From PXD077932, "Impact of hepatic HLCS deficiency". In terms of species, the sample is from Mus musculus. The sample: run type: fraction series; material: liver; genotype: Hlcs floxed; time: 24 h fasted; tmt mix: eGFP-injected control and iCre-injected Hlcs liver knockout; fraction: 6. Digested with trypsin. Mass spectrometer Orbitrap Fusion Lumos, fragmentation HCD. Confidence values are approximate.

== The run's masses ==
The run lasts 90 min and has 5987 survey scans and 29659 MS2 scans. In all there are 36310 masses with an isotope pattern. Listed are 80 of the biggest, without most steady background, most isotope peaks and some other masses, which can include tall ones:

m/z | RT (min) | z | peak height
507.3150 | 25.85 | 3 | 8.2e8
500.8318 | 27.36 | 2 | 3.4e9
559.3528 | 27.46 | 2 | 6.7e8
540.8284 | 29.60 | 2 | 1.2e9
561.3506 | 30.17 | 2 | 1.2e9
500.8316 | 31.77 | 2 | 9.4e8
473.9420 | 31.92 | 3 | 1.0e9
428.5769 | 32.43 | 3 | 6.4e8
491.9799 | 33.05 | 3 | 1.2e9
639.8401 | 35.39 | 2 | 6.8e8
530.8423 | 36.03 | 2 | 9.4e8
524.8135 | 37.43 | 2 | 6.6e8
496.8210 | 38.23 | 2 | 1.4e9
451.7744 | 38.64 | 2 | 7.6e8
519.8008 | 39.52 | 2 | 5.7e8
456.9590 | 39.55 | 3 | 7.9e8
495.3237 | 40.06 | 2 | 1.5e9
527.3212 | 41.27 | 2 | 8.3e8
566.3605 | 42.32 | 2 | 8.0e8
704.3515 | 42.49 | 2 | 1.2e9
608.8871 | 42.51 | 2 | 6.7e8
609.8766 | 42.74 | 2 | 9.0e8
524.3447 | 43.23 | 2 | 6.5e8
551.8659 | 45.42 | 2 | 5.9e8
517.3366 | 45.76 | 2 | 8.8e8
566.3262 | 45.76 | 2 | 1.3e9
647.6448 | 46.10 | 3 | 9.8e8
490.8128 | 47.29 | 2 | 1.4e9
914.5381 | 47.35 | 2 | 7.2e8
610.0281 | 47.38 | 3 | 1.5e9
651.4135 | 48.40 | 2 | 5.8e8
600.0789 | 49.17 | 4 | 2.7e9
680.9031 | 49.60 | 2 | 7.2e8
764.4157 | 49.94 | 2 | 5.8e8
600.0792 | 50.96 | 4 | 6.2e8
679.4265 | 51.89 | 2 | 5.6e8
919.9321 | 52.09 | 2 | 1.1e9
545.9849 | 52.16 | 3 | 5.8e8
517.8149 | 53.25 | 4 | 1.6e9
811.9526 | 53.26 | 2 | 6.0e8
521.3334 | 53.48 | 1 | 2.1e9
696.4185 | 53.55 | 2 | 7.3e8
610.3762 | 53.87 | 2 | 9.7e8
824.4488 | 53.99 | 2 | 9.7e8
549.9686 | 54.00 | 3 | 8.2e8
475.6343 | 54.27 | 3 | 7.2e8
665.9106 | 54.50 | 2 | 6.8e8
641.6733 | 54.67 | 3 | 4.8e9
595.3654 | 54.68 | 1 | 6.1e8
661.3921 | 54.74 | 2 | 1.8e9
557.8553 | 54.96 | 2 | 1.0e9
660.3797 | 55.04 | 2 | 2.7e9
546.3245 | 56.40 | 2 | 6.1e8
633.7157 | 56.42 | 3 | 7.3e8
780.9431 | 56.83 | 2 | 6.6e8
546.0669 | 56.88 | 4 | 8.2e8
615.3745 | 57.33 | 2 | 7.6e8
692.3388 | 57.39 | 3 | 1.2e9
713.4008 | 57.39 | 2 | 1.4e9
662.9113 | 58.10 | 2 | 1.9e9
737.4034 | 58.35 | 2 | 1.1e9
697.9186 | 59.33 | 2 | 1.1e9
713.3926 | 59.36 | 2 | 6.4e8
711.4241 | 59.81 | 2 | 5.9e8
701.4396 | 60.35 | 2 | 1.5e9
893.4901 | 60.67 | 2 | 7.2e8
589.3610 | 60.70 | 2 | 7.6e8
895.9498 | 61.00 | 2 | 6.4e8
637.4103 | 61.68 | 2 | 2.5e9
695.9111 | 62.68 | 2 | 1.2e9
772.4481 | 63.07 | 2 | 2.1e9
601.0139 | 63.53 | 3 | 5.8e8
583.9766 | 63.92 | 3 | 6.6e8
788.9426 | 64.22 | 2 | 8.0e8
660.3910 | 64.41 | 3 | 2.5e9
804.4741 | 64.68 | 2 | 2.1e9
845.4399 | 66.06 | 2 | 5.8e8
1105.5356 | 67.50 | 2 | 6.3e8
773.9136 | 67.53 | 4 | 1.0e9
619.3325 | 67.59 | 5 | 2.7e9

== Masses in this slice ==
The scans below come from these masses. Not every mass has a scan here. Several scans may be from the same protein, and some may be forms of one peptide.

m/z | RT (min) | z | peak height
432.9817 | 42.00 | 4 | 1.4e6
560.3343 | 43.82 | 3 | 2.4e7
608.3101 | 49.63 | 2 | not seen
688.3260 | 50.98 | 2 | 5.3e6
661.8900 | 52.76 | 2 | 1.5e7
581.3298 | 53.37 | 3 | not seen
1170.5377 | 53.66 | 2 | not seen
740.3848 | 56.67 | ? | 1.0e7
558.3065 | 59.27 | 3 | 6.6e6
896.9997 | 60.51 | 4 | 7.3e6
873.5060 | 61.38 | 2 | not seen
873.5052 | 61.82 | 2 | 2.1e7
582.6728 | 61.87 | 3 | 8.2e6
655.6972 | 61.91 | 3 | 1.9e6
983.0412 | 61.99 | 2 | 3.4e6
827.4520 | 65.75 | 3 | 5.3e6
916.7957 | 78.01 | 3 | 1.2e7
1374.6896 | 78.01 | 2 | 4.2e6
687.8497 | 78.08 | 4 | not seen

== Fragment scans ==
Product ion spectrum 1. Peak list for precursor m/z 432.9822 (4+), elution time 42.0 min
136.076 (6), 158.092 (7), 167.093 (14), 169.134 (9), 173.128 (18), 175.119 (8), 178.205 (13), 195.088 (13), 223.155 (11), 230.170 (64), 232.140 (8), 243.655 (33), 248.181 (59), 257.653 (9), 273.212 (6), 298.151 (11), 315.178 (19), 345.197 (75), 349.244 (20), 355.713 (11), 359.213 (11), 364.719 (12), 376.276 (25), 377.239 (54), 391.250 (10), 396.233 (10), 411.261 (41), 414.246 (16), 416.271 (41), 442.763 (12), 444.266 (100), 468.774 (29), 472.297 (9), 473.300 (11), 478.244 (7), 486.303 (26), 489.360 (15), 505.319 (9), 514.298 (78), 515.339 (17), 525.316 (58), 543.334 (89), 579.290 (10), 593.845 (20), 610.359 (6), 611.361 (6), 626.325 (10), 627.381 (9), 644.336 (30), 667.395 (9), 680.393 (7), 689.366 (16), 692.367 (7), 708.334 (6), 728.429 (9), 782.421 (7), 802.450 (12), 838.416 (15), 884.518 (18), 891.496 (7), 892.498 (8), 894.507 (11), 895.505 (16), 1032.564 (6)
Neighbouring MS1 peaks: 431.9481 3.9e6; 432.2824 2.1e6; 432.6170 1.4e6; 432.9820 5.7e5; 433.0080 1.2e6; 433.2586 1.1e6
Leading candidate: (tmt)-FHITVGHETVM(ox)GR
Conf.: confident
Alternative assignments: nothing close
From: Selenocysteine-specific elongation factor (Eefsec, Q9JHW4)
Fragment assignments:
mz,ion
158.092,y1-NH3
175.119,y1
230.170,cleaved tag
232.140,y2
257.653,b2++
315.178,y3-CH4SO
349.244,a1
355.713,b4-H2O++
364.719,b4++
377.239,b1
414.246,y4-CH4SO
442.763,b6++
478.244,y4
486.303,a2
514.298,b2
579.290,y5
627.381,b3
644.336,y6-CH4SO
708.334,y6
728.429,b4
838.416,y8-CH4SO
884.518,b6

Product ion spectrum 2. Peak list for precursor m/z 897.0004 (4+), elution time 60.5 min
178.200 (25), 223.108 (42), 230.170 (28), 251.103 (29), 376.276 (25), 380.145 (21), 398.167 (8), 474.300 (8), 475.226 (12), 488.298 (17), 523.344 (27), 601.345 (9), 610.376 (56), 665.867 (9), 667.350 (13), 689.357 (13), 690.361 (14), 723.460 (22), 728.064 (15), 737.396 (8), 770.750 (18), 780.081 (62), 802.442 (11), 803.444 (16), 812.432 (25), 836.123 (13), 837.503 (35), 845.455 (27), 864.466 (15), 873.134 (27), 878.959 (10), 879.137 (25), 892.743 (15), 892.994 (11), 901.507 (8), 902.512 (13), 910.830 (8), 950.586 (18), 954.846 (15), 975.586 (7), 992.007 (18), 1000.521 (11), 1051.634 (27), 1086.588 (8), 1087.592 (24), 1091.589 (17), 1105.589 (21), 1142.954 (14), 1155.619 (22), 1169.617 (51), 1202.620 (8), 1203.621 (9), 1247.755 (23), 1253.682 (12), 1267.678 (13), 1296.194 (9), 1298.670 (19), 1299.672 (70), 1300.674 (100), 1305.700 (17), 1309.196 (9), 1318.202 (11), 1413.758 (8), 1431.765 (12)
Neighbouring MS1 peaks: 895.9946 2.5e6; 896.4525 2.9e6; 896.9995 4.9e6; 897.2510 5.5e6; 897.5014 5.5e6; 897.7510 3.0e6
Leading candidate: (tmt)-GETTK(tmt)PEEGTERPEPIQPVTLNLSFK(tmt)
Conf.: confident
Alternative assignments: nothing close
From: Selenocysteine-specific elongation factor (Eefsec, Q9JHW4)
Fragment assignments:
mz,ion
230.170,cleaved tag
376.276,y1
488.298,b5++
523.344,y2
601.345,b7++
610.376,y3
665.867,b8++
667.350,b14+++
723.460,y4
737.396,b16+++
780.081,b17+++
812.432,b18+++
837.503,y5
845.455,b19+++
878.959,b12-NH3++
879.137,b20+++
892.743,parent-NH3++++
892.994,parent-NH3++++ isotope
950.586,y6
954.846,b22+++
975.586,b5
992.007,b14-NH3++
1000.521,b14++
1051.634,y7
1105.589,b16++
1169.617,b17++
1247.755,y9
1267.678,b19++
1305.700,y21++
1309.196,b20-H2O++
1318.202,b20++
1431.765,b22++

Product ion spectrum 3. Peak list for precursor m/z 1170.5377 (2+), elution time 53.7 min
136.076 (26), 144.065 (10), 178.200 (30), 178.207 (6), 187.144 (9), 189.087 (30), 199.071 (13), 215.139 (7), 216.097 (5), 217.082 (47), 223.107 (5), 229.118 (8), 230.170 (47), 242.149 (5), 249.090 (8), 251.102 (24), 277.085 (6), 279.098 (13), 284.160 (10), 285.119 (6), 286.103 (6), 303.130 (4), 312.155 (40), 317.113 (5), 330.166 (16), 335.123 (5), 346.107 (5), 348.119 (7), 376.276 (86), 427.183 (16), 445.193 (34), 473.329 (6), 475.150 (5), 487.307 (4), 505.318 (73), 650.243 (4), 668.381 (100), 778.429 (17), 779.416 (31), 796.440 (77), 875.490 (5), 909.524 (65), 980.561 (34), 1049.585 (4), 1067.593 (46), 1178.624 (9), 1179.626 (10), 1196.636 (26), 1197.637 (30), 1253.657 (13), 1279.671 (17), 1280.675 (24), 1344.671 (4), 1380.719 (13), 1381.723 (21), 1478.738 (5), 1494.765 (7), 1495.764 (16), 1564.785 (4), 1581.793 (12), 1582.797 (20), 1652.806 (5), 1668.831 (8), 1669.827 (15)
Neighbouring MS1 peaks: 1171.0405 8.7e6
Leading candidate: DTLDYSSNTM(ox)ESALQYEK(tmt)
Conf.: confident
Alternative assignments: nothing close
From: Cysteine--tRNA ligase, cytoplasmic (Cars1, Q9ER72)
Fragment assignments:
mz,ion
136.076,Imm-Y
187.144,internal-TL-CO
189.087,a2
199.071,b2-H2O
215.139,internal-TL
216.097,internal-NT
217.082,b2
223.107,internal-YS-CO
229.118,internal-LD
230.170,cleaved tag
242.149,internal-LQ
249.090,internal-TM(ox)
251.102,internal-YS
277.085,internal-M(ox)E
279.098,internal-DY
285.119,internal-SNT-H2O
303.130,internal-SNT
312.155,b3-H2O
330.166,b3
376.276,y1
427.183,b4-H2O
445.193,b4
487.307,y2-H2O
505.318,y2
668.381,y3
778.429,y4-H2O
779.416,y4-NH3
796.440,y4
909.524,y5
980.561,y6
1049.585,y7-H2O
1067.593,y7
1178.624,y8-H2O
1179.626,y8-H2O isotope
1196.636,y8
1197.637,y8 isotope
1279.671,y9-CH4SO
1280.675,y9-CH4SO isotope
1380.719,y10-CH4SO
1381.723,y10-CH4SO isotope
1494.765,y11-CH4SO
1581.793,y12-CH4SO
1582.797,y12-CH4SO isotope
1668.831,y13-CH4SO
1669.827,y13-CH4SO isotope

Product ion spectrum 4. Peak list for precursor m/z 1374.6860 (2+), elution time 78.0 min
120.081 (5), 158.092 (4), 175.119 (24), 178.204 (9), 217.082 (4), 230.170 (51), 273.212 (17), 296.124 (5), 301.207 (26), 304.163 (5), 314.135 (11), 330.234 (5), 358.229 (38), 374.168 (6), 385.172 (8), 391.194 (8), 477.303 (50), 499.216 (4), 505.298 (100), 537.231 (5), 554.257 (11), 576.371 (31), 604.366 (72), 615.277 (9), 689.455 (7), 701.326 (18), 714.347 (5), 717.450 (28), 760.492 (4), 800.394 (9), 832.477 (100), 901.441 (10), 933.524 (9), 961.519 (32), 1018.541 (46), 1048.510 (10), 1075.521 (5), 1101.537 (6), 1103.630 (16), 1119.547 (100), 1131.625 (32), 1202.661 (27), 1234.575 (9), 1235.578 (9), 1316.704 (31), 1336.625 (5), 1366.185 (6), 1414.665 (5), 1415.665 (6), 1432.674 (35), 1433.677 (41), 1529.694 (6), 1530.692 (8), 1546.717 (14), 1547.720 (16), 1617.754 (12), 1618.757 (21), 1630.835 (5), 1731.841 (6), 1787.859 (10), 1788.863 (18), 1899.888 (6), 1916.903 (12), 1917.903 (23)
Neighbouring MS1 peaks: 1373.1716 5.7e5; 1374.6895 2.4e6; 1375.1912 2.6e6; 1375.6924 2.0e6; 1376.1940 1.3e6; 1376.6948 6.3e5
Leading candidate: (tmt)-AGFVLDEGLANPTDAFTVFYSER
Conf.: confident
Alternative assignments: nothing close
From: N-acyl-aliphatic-L-amino acid amidohydrolase (Acy1, A0A0R4J050)
Fragment assignments:
mz,ion
120.081,Imm-F
158.092,y1-NH3
175.119,y1
217.082,internal-TD
230.170,cleaved tag
273.212,a1
296.124,internal-PTD-H2O
301.207,b1
304.163,y2
314.135,internal-PTD
330.234,a2
358.229,b2
374.168,y3-NH3
385.172,internal-PTDA
391.194,y3
477.303,a3
505.298,b3
537.231,y4-NH3
554.257,y4
576.371,a4
604.366,b4
689.455,a5
701.326,y5
717.450,b5
800.394,y6
832.477,b6
901.441,y7
933.524,a7
961.519,b7
1018.541,b8
1048.510,y8
1101.537,y9-H2O
1103.630,a9
1119.547,y9
1131.625,b9
1202.661,b10
1234.575,y10
1235.578,y10 isotope
1316.704,b11
1366.185,parent-NH3++
1414.665,y12-H2O
1415.665,y12-H2O isotope
1432.674,y12
1433.677,y12 isotope
1529.694,y13-NH3
1530.692,y13-NH3 isotope
1546.717,y13
1547.720,y13 isotope
1617.754,y14
1618.757,y14 isotope
1787.859,y16
1788.863,y16 isotope
1899.888,y17-NH3
1916.903,y17
1917.903,y17 isotope

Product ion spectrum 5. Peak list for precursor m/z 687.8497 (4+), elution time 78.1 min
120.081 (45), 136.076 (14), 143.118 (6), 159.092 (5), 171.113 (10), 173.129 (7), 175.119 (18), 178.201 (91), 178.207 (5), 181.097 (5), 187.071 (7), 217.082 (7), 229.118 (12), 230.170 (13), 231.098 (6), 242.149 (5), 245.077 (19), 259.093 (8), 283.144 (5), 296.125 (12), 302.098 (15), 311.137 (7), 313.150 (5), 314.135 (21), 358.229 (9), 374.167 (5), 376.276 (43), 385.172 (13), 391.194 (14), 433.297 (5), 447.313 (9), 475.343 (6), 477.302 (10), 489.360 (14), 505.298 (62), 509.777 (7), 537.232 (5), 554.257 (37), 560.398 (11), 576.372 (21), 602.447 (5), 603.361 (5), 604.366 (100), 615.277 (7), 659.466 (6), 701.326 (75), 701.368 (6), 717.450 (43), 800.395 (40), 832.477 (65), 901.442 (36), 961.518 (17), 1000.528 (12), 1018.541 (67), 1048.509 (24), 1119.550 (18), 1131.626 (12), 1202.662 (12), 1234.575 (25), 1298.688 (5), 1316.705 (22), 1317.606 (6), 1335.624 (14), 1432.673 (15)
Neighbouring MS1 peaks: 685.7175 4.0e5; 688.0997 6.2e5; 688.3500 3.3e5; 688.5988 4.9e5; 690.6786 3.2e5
The same neutral mass as scan 4, at another charge and at about the same time. The peaks in common include scan 4's y4, y5, y6, y7, y8, y9, y10 and y12.
Leading candidate: (tmt)-AGFVLDEGLANPTDAFTVFYSER
Conf.: confident
Alternative assignments: nothing close
From: N-acyl-aliphatic-L-amino acid amidohydrolase (Acy1, A0A0R4J050)
Fragment assignments:
mz,ion
120.081,Imm-F
136.076,Imm-Y
143.118,internal-GL-CO
171.113,internal-GL
175.119,y1
187.071,internal-EG
217.082,internal-TD
229.118,internal-LD
230.170,cleaved tag
242.149,internal-GLA
245.077,internal-DE
283.144,internal-FY-CO
296.125,internal-PTD-H2O
302.098,internal-DEG
311.137,internal-FY
313.150,internal-NPT
314.135,internal-PTD
358.229,b2
374.167,y3-NH3
385.172,internal-PTDA
391.194,y3
477.302,a3
505.298,b3
537.232,y4-NH3
554.257,y4
576.372,a4
604.366,b4
701.326,y5
717.450,b5
800.395,y6
832.477,b6
901.442,y7
961.518,b7
1000.528,b8-H2O
1018.541,b8
1048.509,y8
1119.550,y9
1131.626,b9
1202.662,b10
1234.575,y10
1298.688,b11-H2O
1316.705,b11
1317.606,y11-H2O
1335.624,y11
1432.673,y12

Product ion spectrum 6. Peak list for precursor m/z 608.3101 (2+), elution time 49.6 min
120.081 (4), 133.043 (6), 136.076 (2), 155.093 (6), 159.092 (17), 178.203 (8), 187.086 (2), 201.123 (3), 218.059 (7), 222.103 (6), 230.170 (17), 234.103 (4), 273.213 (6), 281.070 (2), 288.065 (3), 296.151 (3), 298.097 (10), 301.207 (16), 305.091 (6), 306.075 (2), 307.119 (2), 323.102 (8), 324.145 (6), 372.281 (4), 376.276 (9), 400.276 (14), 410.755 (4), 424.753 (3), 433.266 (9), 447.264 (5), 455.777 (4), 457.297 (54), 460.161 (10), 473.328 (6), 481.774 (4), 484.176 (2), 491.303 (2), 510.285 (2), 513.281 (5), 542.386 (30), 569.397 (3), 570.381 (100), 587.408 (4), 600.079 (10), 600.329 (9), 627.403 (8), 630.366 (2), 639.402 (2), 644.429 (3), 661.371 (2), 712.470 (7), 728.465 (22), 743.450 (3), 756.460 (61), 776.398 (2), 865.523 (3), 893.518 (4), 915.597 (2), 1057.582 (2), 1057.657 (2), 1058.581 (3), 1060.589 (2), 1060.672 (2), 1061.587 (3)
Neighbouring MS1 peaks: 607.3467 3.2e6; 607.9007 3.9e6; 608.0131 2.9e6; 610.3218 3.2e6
Leading candidate: (tmt)-AVGIWHC(cam)GS
Conf.: confident
Alternative assignments: nothing close
From: Large ribosomal subunit protein eL43 (Rpl37a, P61514)
Fragment assignments:
mz,ion
133.043,Imm-C(cam)
159.092,Imm-W
218.059,internal-C(cam)G
230.170,cleaved tag
273.213,a1
296.151,internal-WH-CO
298.097,internal-HC(cam)
301.207,b1
305.091,y3-H2O
323.102,y3
324.145,internal-WH
372.281,a2
400.276,b2
447.264,b6++
457.297,b3
460.161,y4
484.176,internal-WHC(cam)
542.386,a4
570.381,b4
728.465,a5
756.460,b5
865.523,a6
893.518,b6

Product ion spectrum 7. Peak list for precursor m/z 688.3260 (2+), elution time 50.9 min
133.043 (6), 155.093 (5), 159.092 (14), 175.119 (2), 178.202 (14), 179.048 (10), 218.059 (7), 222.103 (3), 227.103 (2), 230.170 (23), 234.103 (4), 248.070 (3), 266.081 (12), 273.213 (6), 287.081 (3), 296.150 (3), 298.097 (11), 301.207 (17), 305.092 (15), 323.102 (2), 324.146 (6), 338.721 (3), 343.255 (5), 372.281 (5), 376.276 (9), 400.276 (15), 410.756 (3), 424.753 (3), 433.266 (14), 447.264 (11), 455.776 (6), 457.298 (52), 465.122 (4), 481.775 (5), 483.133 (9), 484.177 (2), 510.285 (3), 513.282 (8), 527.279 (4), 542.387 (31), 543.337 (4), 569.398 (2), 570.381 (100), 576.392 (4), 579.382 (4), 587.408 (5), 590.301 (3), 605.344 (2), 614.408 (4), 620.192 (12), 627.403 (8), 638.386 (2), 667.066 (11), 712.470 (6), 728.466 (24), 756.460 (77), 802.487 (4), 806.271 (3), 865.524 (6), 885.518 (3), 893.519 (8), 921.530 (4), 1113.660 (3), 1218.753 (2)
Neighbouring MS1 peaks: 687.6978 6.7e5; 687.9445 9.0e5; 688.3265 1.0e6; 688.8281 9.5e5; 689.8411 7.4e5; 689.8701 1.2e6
Compared with scan 6, this peptide measures about 160.03 Da heavier. The peaks in common include that scan's b1, b2, b3, b4, b5, b6 and b6++. Shifted by that mass: that scan's y3 to 483.133 (y4 here), y4 to 620.192 (y5 here).
Leading candidate: (tmt)-AVGIWHC(cam)GSC(cam)
Conf.: confident
Alternative assignments: nothing close
From: Large ribosomal subunit protein eL43 (Rpl37a, P61514)
Fragment assignments:
mz,ion
133.043,Imm-C(cam)
159.092,Imm-W
179.048,y1
218.059,internal-C(cam)G
230.170,cleaved tag
248.070,y2-H2O
266.081,y2
273.213,a1
296.150,internal-WH-CO
298.097,internal-HC(cam)
301.207,b1
305.092,y3-H2O
323.102,y3
324.146,internal-WH
372.281,a2
400.276,b2
447.264,b6++
457.298,b3
465.122,y4-H2O
483.133,y4
484.177,internal-WHC(cam)
527.279,b7++
542.387,a4
570.381,b4
590.301,b9-H2O++
620.192,y5
728.466,a5
756.460,b5
806.271,y6
865.524,a6
893.519,b6

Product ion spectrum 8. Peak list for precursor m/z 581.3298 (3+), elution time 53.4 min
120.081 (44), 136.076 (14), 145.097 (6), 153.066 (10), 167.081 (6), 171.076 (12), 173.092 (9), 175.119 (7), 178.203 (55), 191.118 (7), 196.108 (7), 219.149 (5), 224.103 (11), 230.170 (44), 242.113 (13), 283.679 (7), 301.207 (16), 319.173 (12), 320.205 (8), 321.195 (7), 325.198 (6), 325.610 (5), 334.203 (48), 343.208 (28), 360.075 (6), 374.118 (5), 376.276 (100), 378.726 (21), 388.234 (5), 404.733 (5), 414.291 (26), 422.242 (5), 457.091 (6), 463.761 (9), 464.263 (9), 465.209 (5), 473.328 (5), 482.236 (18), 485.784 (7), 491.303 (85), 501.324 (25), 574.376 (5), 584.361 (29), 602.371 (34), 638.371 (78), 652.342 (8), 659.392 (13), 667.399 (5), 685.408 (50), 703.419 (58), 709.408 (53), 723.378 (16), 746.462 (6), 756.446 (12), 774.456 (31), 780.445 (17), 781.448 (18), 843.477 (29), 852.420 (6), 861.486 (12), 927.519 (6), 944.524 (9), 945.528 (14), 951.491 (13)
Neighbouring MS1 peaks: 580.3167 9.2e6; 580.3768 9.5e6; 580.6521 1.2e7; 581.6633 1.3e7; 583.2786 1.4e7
Leading candidate: (tmt)-ALSTTASTAAFDK(tmt)
Conf.: confident
Alternative assignments: nothing close
From: Selenocysteine-specific elongation factor (Eefsec, Q9JHW4)
Fragment assignments:
mz,ion
120.081,Imm-F
145.097,internal-TA-CO
173.092,internal-TA
230.170,cleaved tag
301.207,b1
376.276,y1
414.291,b2
473.328,a3
491.303,y2
501.324,b3
574.376,a4
584.361,b4-H2O
602.371,b4
638.371,y3
685.408,b5-H2O
703.419,b5
709.408,y4
746.462,a6
756.446,b6-H2O
774.456,b6
780.445,y5
781.448,y5 isotope
843.477,b7-H2O
861.486,b7
944.524,b8-H2O
951.491,y7-NH3

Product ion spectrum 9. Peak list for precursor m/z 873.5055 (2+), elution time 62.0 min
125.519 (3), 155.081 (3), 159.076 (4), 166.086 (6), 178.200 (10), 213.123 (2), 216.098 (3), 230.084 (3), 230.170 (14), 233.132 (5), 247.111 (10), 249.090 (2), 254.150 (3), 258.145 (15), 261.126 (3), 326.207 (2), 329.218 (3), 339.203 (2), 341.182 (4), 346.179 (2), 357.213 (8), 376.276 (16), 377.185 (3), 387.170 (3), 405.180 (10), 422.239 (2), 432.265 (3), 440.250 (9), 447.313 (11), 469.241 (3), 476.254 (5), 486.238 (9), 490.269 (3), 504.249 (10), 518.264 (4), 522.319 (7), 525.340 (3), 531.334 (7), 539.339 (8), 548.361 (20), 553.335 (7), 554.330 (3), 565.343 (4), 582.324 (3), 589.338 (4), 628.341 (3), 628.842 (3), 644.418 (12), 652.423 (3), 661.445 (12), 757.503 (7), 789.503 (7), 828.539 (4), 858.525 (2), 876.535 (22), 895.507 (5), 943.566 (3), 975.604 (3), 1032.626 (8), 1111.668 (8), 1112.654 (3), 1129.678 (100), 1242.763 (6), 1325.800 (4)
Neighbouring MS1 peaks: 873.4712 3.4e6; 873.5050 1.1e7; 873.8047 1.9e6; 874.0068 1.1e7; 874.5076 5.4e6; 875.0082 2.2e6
Leading candidate: TGVVM(ox)IPGVSQLTAK(tmt)
Conf.: confident
Alternative assignments: nothing close
From: Acyl-coenzyme A synthetase ACSM5, mitochondrial (Acsm5, Q8BGA8)
Fragment assignments:
mz,ion
155.081,internal-PG
159.076,b2
216.098,internal-SQ
230.170,cleaved tag
233.132,internal-M(ox)I-CO
247.111,internal-VM(ox)
254.150,internal-PGV
258.145,b3
261.126,internal-M(ox)I
329.218,a4
339.203,b4-H2O
341.182,internal-PGVS
346.179,internal-VVM(ox)
357.213,b4
376.276,y1
440.250,b5-CH4SO
447.313,y2
469.241,internal-PGVSQ
476.254,a5
486.238,b5-H2O
504.249,b5
531.334,y3-NH3
548.361,y3
553.335,b6-CH4SO
565.343,y9++
582.324,internal-PGVSQL
644.418,y4-NH3
661.445,y4
789.503,y5
858.525,y6-H2O
876.535,y6
975.604,y7
1032.626,y8
1111.668,y9-H2O
1112.654,y9-NH3
1129.678,y9
1242.763,y10
1325.800,y11-CH4SO

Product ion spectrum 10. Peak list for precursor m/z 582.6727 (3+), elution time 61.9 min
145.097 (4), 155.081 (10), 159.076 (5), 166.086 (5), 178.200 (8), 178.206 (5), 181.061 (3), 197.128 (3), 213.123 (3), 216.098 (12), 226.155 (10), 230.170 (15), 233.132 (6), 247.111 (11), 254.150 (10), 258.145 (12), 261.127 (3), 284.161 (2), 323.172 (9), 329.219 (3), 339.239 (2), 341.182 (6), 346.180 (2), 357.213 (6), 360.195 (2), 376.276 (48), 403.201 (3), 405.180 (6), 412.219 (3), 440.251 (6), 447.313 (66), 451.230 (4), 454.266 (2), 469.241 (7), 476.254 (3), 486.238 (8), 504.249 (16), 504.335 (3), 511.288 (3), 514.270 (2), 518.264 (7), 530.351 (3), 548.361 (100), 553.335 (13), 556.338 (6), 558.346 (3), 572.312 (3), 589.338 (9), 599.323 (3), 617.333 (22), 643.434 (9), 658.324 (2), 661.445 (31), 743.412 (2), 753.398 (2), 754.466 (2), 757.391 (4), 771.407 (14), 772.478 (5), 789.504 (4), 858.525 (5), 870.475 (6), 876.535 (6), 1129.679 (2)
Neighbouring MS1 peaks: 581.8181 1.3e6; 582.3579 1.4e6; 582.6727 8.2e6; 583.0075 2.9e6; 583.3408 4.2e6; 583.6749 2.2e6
Same neutral mass as scan 9, in a different charge state and at about the same time. Recurring here: that scan's b5, y1, y2, y3, y4, y5, y6 and y9.
Leading candidate: TGVVM(ox)IPGVSQLTAK(tmt)
Conf.: confident
Alternative assignments: nothing close
From: Acyl-coenzyme A synthetase ACSM5, mitochondrial (Acsm5, Q8BGA8)
Fragment assignments:
mz,ion
155.081,internal-PG
159.076,b2
216.098,internal-SQ
230.170,cleaved tag
233.132,internal-M(ox)I-CO
247.111,internal-VM(ox)
254.150,internal-PGV
258.145,b3
261.127,internal-M(ox)I
329.219,a4
341.182,internal-PGVS
346.180,internal-VVM(ox)
357.213,b4
360.195,internal-VM(ox)I
376.276,y1
403.201,internal-GVVM(ox)
440.251,b5-CH4SO
447.313,y2
469.241,internal-PGVSQ
476.254,a5
486.238,b5-H2O
504.249,b5
530.351,y3-H2O
548.361,y3
553.335,b6-CH4SO
556.338,y9-H2O++
589.338,a6
599.323,b6-H2O
617.333,b6
643.434,y4-H2O
661.445,y4
743.412,a8
753.398,b8-H2O
771.407,b8
772.478,y5-NH3
789.504,y5
858.525,y6-H2O
870.475,b9
876.535,y6
1129.679,y9

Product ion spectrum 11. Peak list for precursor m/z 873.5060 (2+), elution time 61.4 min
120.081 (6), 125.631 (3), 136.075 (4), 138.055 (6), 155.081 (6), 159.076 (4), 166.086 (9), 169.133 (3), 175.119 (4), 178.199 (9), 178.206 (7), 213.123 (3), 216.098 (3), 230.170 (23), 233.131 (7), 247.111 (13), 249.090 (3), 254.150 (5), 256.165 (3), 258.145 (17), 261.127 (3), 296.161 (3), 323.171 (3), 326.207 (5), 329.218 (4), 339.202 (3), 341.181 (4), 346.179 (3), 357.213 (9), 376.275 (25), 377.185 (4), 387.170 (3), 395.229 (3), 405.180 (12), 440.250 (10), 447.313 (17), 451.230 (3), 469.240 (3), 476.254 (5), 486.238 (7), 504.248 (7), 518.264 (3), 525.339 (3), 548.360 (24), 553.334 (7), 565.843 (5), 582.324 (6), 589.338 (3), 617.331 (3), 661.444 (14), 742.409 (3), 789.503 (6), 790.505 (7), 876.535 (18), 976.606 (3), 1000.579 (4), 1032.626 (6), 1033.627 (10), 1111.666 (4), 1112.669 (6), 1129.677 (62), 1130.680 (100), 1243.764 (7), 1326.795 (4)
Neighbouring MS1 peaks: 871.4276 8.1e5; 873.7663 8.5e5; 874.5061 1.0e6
The same precursor as scan 9. Shared peaks include scan 9's y1, y2, y3, y4, y5, y6, y8 and y9.
Leading candidate: TGVVM(ox)IPGVSQLTAK(tmt)
Conf.: confident
Alternative assignments: nothing close
From: Acyl-coenzyme A synthetase ACSM5, mitochondrial (Acsm5, Q8BGA8)
Fragment assignments:
mz,ion
155.081,internal-PG
159.076,b2
216.098,internal-SQ
230.170,cleaved tag
233.131,internal-M(ox)I-CO
247.111,internal-VM(ox)
254.150,internal-PGV
256.165,internal-GVV
258.145,b3
261.127,internal-M(ox)I
329.218,a4
339.202,b4-H2O
341.181,internal-PGVS
346.179,internal-VVM(ox)
357.213,b4
376.275,y1
440.250,b5-CH4SO
447.313,y2
469.240,internal-PGVSQ
476.254,a5
486.238,b5-H2O
504.248,b5
548.360,y3
553.334,b6-CH4SO
582.324,internal-PGVSQL
589.338,a6
617.331,b6
661.444,y4
789.503,y5
876.535,y6
1032.626,y8
1111.666,y9-H2O
1129.677,y9

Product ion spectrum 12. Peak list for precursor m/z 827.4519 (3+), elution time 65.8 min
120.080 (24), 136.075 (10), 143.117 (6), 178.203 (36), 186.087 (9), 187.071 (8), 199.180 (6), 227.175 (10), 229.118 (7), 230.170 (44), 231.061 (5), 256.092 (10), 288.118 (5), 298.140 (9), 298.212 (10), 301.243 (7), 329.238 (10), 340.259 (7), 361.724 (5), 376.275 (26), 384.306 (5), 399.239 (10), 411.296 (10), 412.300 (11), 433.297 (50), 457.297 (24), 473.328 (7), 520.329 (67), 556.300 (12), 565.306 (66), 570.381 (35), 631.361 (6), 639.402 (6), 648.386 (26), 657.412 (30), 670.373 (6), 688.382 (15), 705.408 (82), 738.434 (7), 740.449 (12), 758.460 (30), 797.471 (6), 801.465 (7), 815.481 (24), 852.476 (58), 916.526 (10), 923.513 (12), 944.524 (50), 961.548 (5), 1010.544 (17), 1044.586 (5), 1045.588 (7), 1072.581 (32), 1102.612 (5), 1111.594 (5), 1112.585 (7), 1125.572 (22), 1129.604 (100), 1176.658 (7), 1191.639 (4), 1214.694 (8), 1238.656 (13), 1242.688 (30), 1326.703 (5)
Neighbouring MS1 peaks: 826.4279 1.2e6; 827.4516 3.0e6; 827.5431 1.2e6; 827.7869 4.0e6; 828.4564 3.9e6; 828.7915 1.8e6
Leading candidate: (tmt)-VQLSTGEQGIIDSAFGQSGK(tmt)
Conf.: confident
Alternative assignments: nothing close
From: Selenocysteine-specific elongation factor (Eefsec, Q9JHW4)
Fragment assignments:
mz,ion
120.080,Imm-F
186.087,internal-QG
187.071,internal-GE
199.180,internal-II-CO
227.175,internal-II
229.118,internal-ID
230.170,cleaved tag
288.118,internal-TGE
301.243,a1
329.238,b1
376.275,y1
433.297,y2
457.297,b2
520.329,y3
570.381,b3
631.361,y4-NH3
639.402,b4-H2O
648.386,y4
657.412,b4
688.382,y5-NH3
705.408,y5
740.449,b5-H2O
758.460,b5
797.471,b6-H2O
815.481,b6
852.476,y6
916.526,a7
923.513,y7
944.524,b7
1010.544,y8
1044.586,a8
1072.581,b8
1111.594,b9-H2O
1112.585,b9-NH3
1125.572,y9
1129.604,b9
1214.694,a10
1238.656,y10
1242.688,b10

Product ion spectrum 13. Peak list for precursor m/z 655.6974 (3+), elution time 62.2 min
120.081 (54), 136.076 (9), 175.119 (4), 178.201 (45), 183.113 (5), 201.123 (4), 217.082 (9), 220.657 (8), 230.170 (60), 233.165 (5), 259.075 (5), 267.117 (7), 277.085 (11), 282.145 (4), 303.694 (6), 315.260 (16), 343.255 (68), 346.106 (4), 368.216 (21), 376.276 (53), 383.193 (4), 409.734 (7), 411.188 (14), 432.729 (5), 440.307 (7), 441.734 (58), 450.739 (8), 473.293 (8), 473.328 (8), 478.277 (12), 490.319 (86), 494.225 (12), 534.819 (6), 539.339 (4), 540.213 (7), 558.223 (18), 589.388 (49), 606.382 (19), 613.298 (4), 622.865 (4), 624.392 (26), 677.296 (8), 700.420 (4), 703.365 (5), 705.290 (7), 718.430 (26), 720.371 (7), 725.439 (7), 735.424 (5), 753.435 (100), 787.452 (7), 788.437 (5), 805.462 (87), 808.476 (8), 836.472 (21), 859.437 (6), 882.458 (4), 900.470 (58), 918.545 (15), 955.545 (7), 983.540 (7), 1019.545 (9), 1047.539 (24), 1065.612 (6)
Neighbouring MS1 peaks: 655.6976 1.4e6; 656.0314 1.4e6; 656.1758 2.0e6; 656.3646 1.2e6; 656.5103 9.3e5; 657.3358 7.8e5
Leading candidate: (tmt)-IPPSEM(ox)FLSEVNK(tmt)
Conf.: confident
Alternative assignments: nothing close
From: Cysteine--tRNA ligase, cytoplasmic (Cars1, Q9ER72)
Fragment assignments:
mz,ion
120.081,Imm-F
183.113,internal-LS-H2O
201.123,internal-LS
217.082,internal-SE
230.170,cleaved tag
259.075,internal-EM(ox)-H2O
277.085,internal-EM(ox)
282.145,internal-PPS
315.260,a1
343.255,b1
376.276,y1
411.188,internal-PPSE
440.307,b2
473.293,y2-NH3
490.319,y2
558.223,internal-PPSEM(ox)
589.388,y3
606.382,b4-H2O
624.392,b4
700.420,y4-H2O
705.290,internal-PPSEM(ox)F
718.430,y4
725.439,a5
735.424,b5-H2O
753.435,b5
787.452,y5-H2O
788.437,y5-NH3
805.462,y5
836.472,b6-CH4SO
882.458,b6-H2O
900.470,b6
918.545,y6
983.540,b7-CH4SO
1019.545,a7
1047.539,b7
1065.612,y7

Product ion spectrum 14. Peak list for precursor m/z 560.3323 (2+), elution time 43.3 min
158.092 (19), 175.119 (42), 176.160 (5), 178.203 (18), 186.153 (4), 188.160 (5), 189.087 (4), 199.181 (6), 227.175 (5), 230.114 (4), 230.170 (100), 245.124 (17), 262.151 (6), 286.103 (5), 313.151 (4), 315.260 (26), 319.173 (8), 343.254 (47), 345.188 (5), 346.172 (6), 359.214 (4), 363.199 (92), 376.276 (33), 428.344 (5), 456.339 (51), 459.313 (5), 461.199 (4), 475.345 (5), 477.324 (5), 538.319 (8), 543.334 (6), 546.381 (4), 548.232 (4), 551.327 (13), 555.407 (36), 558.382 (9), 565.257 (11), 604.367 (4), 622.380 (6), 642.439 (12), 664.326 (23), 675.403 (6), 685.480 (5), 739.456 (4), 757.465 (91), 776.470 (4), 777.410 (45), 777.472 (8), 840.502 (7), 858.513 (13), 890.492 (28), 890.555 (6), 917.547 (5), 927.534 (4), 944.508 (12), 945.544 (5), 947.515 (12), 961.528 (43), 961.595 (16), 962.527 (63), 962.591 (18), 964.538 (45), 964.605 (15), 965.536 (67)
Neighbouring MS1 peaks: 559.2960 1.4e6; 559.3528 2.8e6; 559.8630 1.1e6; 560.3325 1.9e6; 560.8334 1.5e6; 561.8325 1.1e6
Leading candidate: (tmt)-LLVSDTSR
Conf.: confident
Alternative assignments: nothing close
From: Acyl-coenzyme A synthetase ACSM5, mitochondrial (Acsm5, Q8BGA8)
Fragment assignments:
mz,ion
158.092,y1-NH3
175.119,y1
189.087,internal-TS
230.170,cleaved tag
245.124,y2-NH3
262.151,y2
315.260,a1
343.254,b1
345.188,y3-H2O
346.172,y3-NH3
363.199,y3
428.344,a2
456.339,b2
461.199,y4-NH3
548.232,y5-NH3
551.327,parent-H2O++
555.407,b3
565.257,y5
642.439,b4
664.326,y6
739.456,b5-H2O
757.465,b5
777.410,y7
840.502,b6-H2O
858.513,b6
917.547,a7
927.534,b7-H2O
945.544,b7

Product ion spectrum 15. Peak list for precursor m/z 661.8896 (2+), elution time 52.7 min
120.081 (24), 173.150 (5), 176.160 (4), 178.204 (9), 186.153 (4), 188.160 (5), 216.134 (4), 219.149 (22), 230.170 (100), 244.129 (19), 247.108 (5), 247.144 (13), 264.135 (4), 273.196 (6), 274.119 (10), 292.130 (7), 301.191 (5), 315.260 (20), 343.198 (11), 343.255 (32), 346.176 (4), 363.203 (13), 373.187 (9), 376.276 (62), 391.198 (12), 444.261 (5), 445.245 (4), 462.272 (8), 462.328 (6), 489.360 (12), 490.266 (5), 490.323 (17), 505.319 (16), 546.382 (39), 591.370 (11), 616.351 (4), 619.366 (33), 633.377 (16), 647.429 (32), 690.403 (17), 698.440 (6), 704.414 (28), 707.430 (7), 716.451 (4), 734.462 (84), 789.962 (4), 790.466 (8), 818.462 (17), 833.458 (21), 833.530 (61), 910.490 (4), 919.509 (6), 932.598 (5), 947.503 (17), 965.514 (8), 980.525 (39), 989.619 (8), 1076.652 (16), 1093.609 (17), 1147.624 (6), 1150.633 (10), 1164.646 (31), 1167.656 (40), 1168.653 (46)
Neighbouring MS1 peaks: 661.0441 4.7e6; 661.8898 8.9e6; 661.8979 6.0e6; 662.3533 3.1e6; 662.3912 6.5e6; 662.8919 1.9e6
Leading candidate: (tmt)-LFEAQEK(tmt)
Conf.: confident
Alternative assignments: nothing close
From: Cysteine--tRNA ligase, cytoplasmic (Cars1, Q9ER72)
Fragment assignments:
mz,ion
120.081,Imm-F
230.170,cleaved tag
315.260,a1
343.255,b1
376.276,y1
462.328,a2
490.323,b2
505.319,y2
591.370,a3
616.351,y3-NH3
619.366,b3
633.377,y3
690.403,b4
704.414,y4
790.466,a5
818.462,b5
833.458,y5
919.509,a6
947.503,b6
980.525,y6

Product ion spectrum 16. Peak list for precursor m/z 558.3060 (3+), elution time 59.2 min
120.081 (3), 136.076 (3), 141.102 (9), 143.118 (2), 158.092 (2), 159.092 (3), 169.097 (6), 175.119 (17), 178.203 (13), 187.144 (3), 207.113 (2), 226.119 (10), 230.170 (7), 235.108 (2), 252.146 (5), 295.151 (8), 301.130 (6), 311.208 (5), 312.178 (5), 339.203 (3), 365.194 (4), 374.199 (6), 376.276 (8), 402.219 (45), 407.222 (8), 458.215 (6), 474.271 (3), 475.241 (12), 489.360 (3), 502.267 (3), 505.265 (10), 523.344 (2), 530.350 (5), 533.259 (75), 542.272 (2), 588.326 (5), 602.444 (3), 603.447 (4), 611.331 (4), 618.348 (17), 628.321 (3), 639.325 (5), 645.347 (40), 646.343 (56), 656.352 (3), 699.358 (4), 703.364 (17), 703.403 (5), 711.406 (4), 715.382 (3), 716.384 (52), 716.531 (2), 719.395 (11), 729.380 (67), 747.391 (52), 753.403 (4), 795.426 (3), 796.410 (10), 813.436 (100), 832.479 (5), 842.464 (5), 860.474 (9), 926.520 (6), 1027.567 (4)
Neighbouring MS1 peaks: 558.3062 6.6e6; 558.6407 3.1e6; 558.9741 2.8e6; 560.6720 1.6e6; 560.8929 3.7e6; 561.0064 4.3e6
Leading candidate: (tmt)-GDMITLPAGIYHR
Conf.: confident
Alternative assignments: nothing close
From: Acireductone dioxygenase (Adi1, Q99JT9)
Fragment assignments:
mz,ion
136.076,Imm-Y
141.102,internal-PA-CO
158.092,y1-NH3
169.097,internal-PA
175.119,y1
226.119,internal-PAG
230.170,cleaved tag
295.151,y2-NH3
301.130,internal-YH
312.178,y2
339.203,internal-LPAG
402.219,b2
407.222,y7++
458.215,y3-NH3
475.241,y3
502.267,internal-PAGIY
505.265,a3
533.259,b3
588.326,y4
618.348,a4
639.325,internal-PAGIYH
645.347,y5
646.343,b4
699.358,y6-NH3
716.384,y6
719.395,a5
729.380,b5-H2O
747.391,b5
796.410,y7-NH3
813.436,y7
832.479,a6
842.464,b6-H2O
860.474,b6
926.520,y8
1027.567,y9

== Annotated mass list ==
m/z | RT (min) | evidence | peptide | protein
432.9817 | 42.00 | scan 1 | (tmt)-FHITVGHETVM(ox)GR | Eefsec
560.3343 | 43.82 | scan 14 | (tmt)-LLVSDTSR | Acsm5
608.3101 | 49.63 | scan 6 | (tmt)-AVGIWHC(cam)GS | Rpl37a
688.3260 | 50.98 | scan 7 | (tmt)-AVGIWHC(cam)GSC(cam) | Rpl37a
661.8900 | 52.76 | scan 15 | (tmt)-LFEAQEK(tmt) | Cars1
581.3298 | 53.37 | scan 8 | (tmt)-ALSTTASTAAFDK(tmt) | Eefsec
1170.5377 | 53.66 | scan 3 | DTLDYSSNTM(ox)ESALQYEK(tmt) | Cars1
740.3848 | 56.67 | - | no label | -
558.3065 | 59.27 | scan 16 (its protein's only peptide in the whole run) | (tmt)-GDMITLPAGIYHR | Adi1 (rests on one peptide)
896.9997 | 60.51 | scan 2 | (tmt)-GETTK(tmt)PEEGTERPEPIQPVTLNLSFK(tmt) | Eefsec
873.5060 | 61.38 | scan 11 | TGVVM(ox)IPGVSQLTAK(tmt) | Acsm5
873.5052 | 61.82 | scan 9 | TGVVM(ox)IPGVSQLTAK(tmt) | Acsm5
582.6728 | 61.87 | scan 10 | TGVVM(ox)IPGVSQLTAK(tmt) | Acsm5
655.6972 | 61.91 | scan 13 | (tmt)-IPPSEM(ox)FLSEVNK(tmt) | Cars1
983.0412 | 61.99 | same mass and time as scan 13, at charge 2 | (tmt)-IPPSEM(ox)FLSEVNK(tmt) | Cars1
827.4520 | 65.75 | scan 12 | (tmt)-VQLSTGEQGIIDSAFGQSGK(tmt) | Eefsec
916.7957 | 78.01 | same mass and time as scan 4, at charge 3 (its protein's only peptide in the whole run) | (tmt)-AGFVLDEGLANPTDAFTVFYSER | Acy1 (rests on one peptide)
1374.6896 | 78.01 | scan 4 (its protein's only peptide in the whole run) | (tmt)-AGFVLDEGLANPTDAFTVFYSER | Acy1 (rests on one peptide)
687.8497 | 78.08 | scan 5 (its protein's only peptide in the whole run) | (tmt)-AGFVLDEGLANPTDAFTVFYSER | Acy1 (rests on one peptide)

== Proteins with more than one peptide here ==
- Scans 1, 2, 8 and 12: 4 peptides of Selenocysteine-specific elongation factor (Eefsec, Q9JHW4). These scans cover residues 26-38, 321-333, 495-514 and 544-569 of its 583 residues.
- Scans 3, 13 and 15: 3 peptides of Cysteine--tRNA ligase, cytoplasmic (Cars1, Q9ER72). These scans cover residues 523-540, 768-780 and 810-816 of its 831 residues.
- Scans 6 and 7: 2 peptides of Large ribosomal subunit protein eL43 (Rpl37a, P61514). These scans cover residues 51-60 of its 92 residues.
- Scans 9, 10, 11 and 14: 2 peptides of Acyl-coenzyme A synthetase ACSM5, mitochondrial (Acsm5, Q8BGA8). These scans cover residues 137-151 and 189-196 of its 578 residues.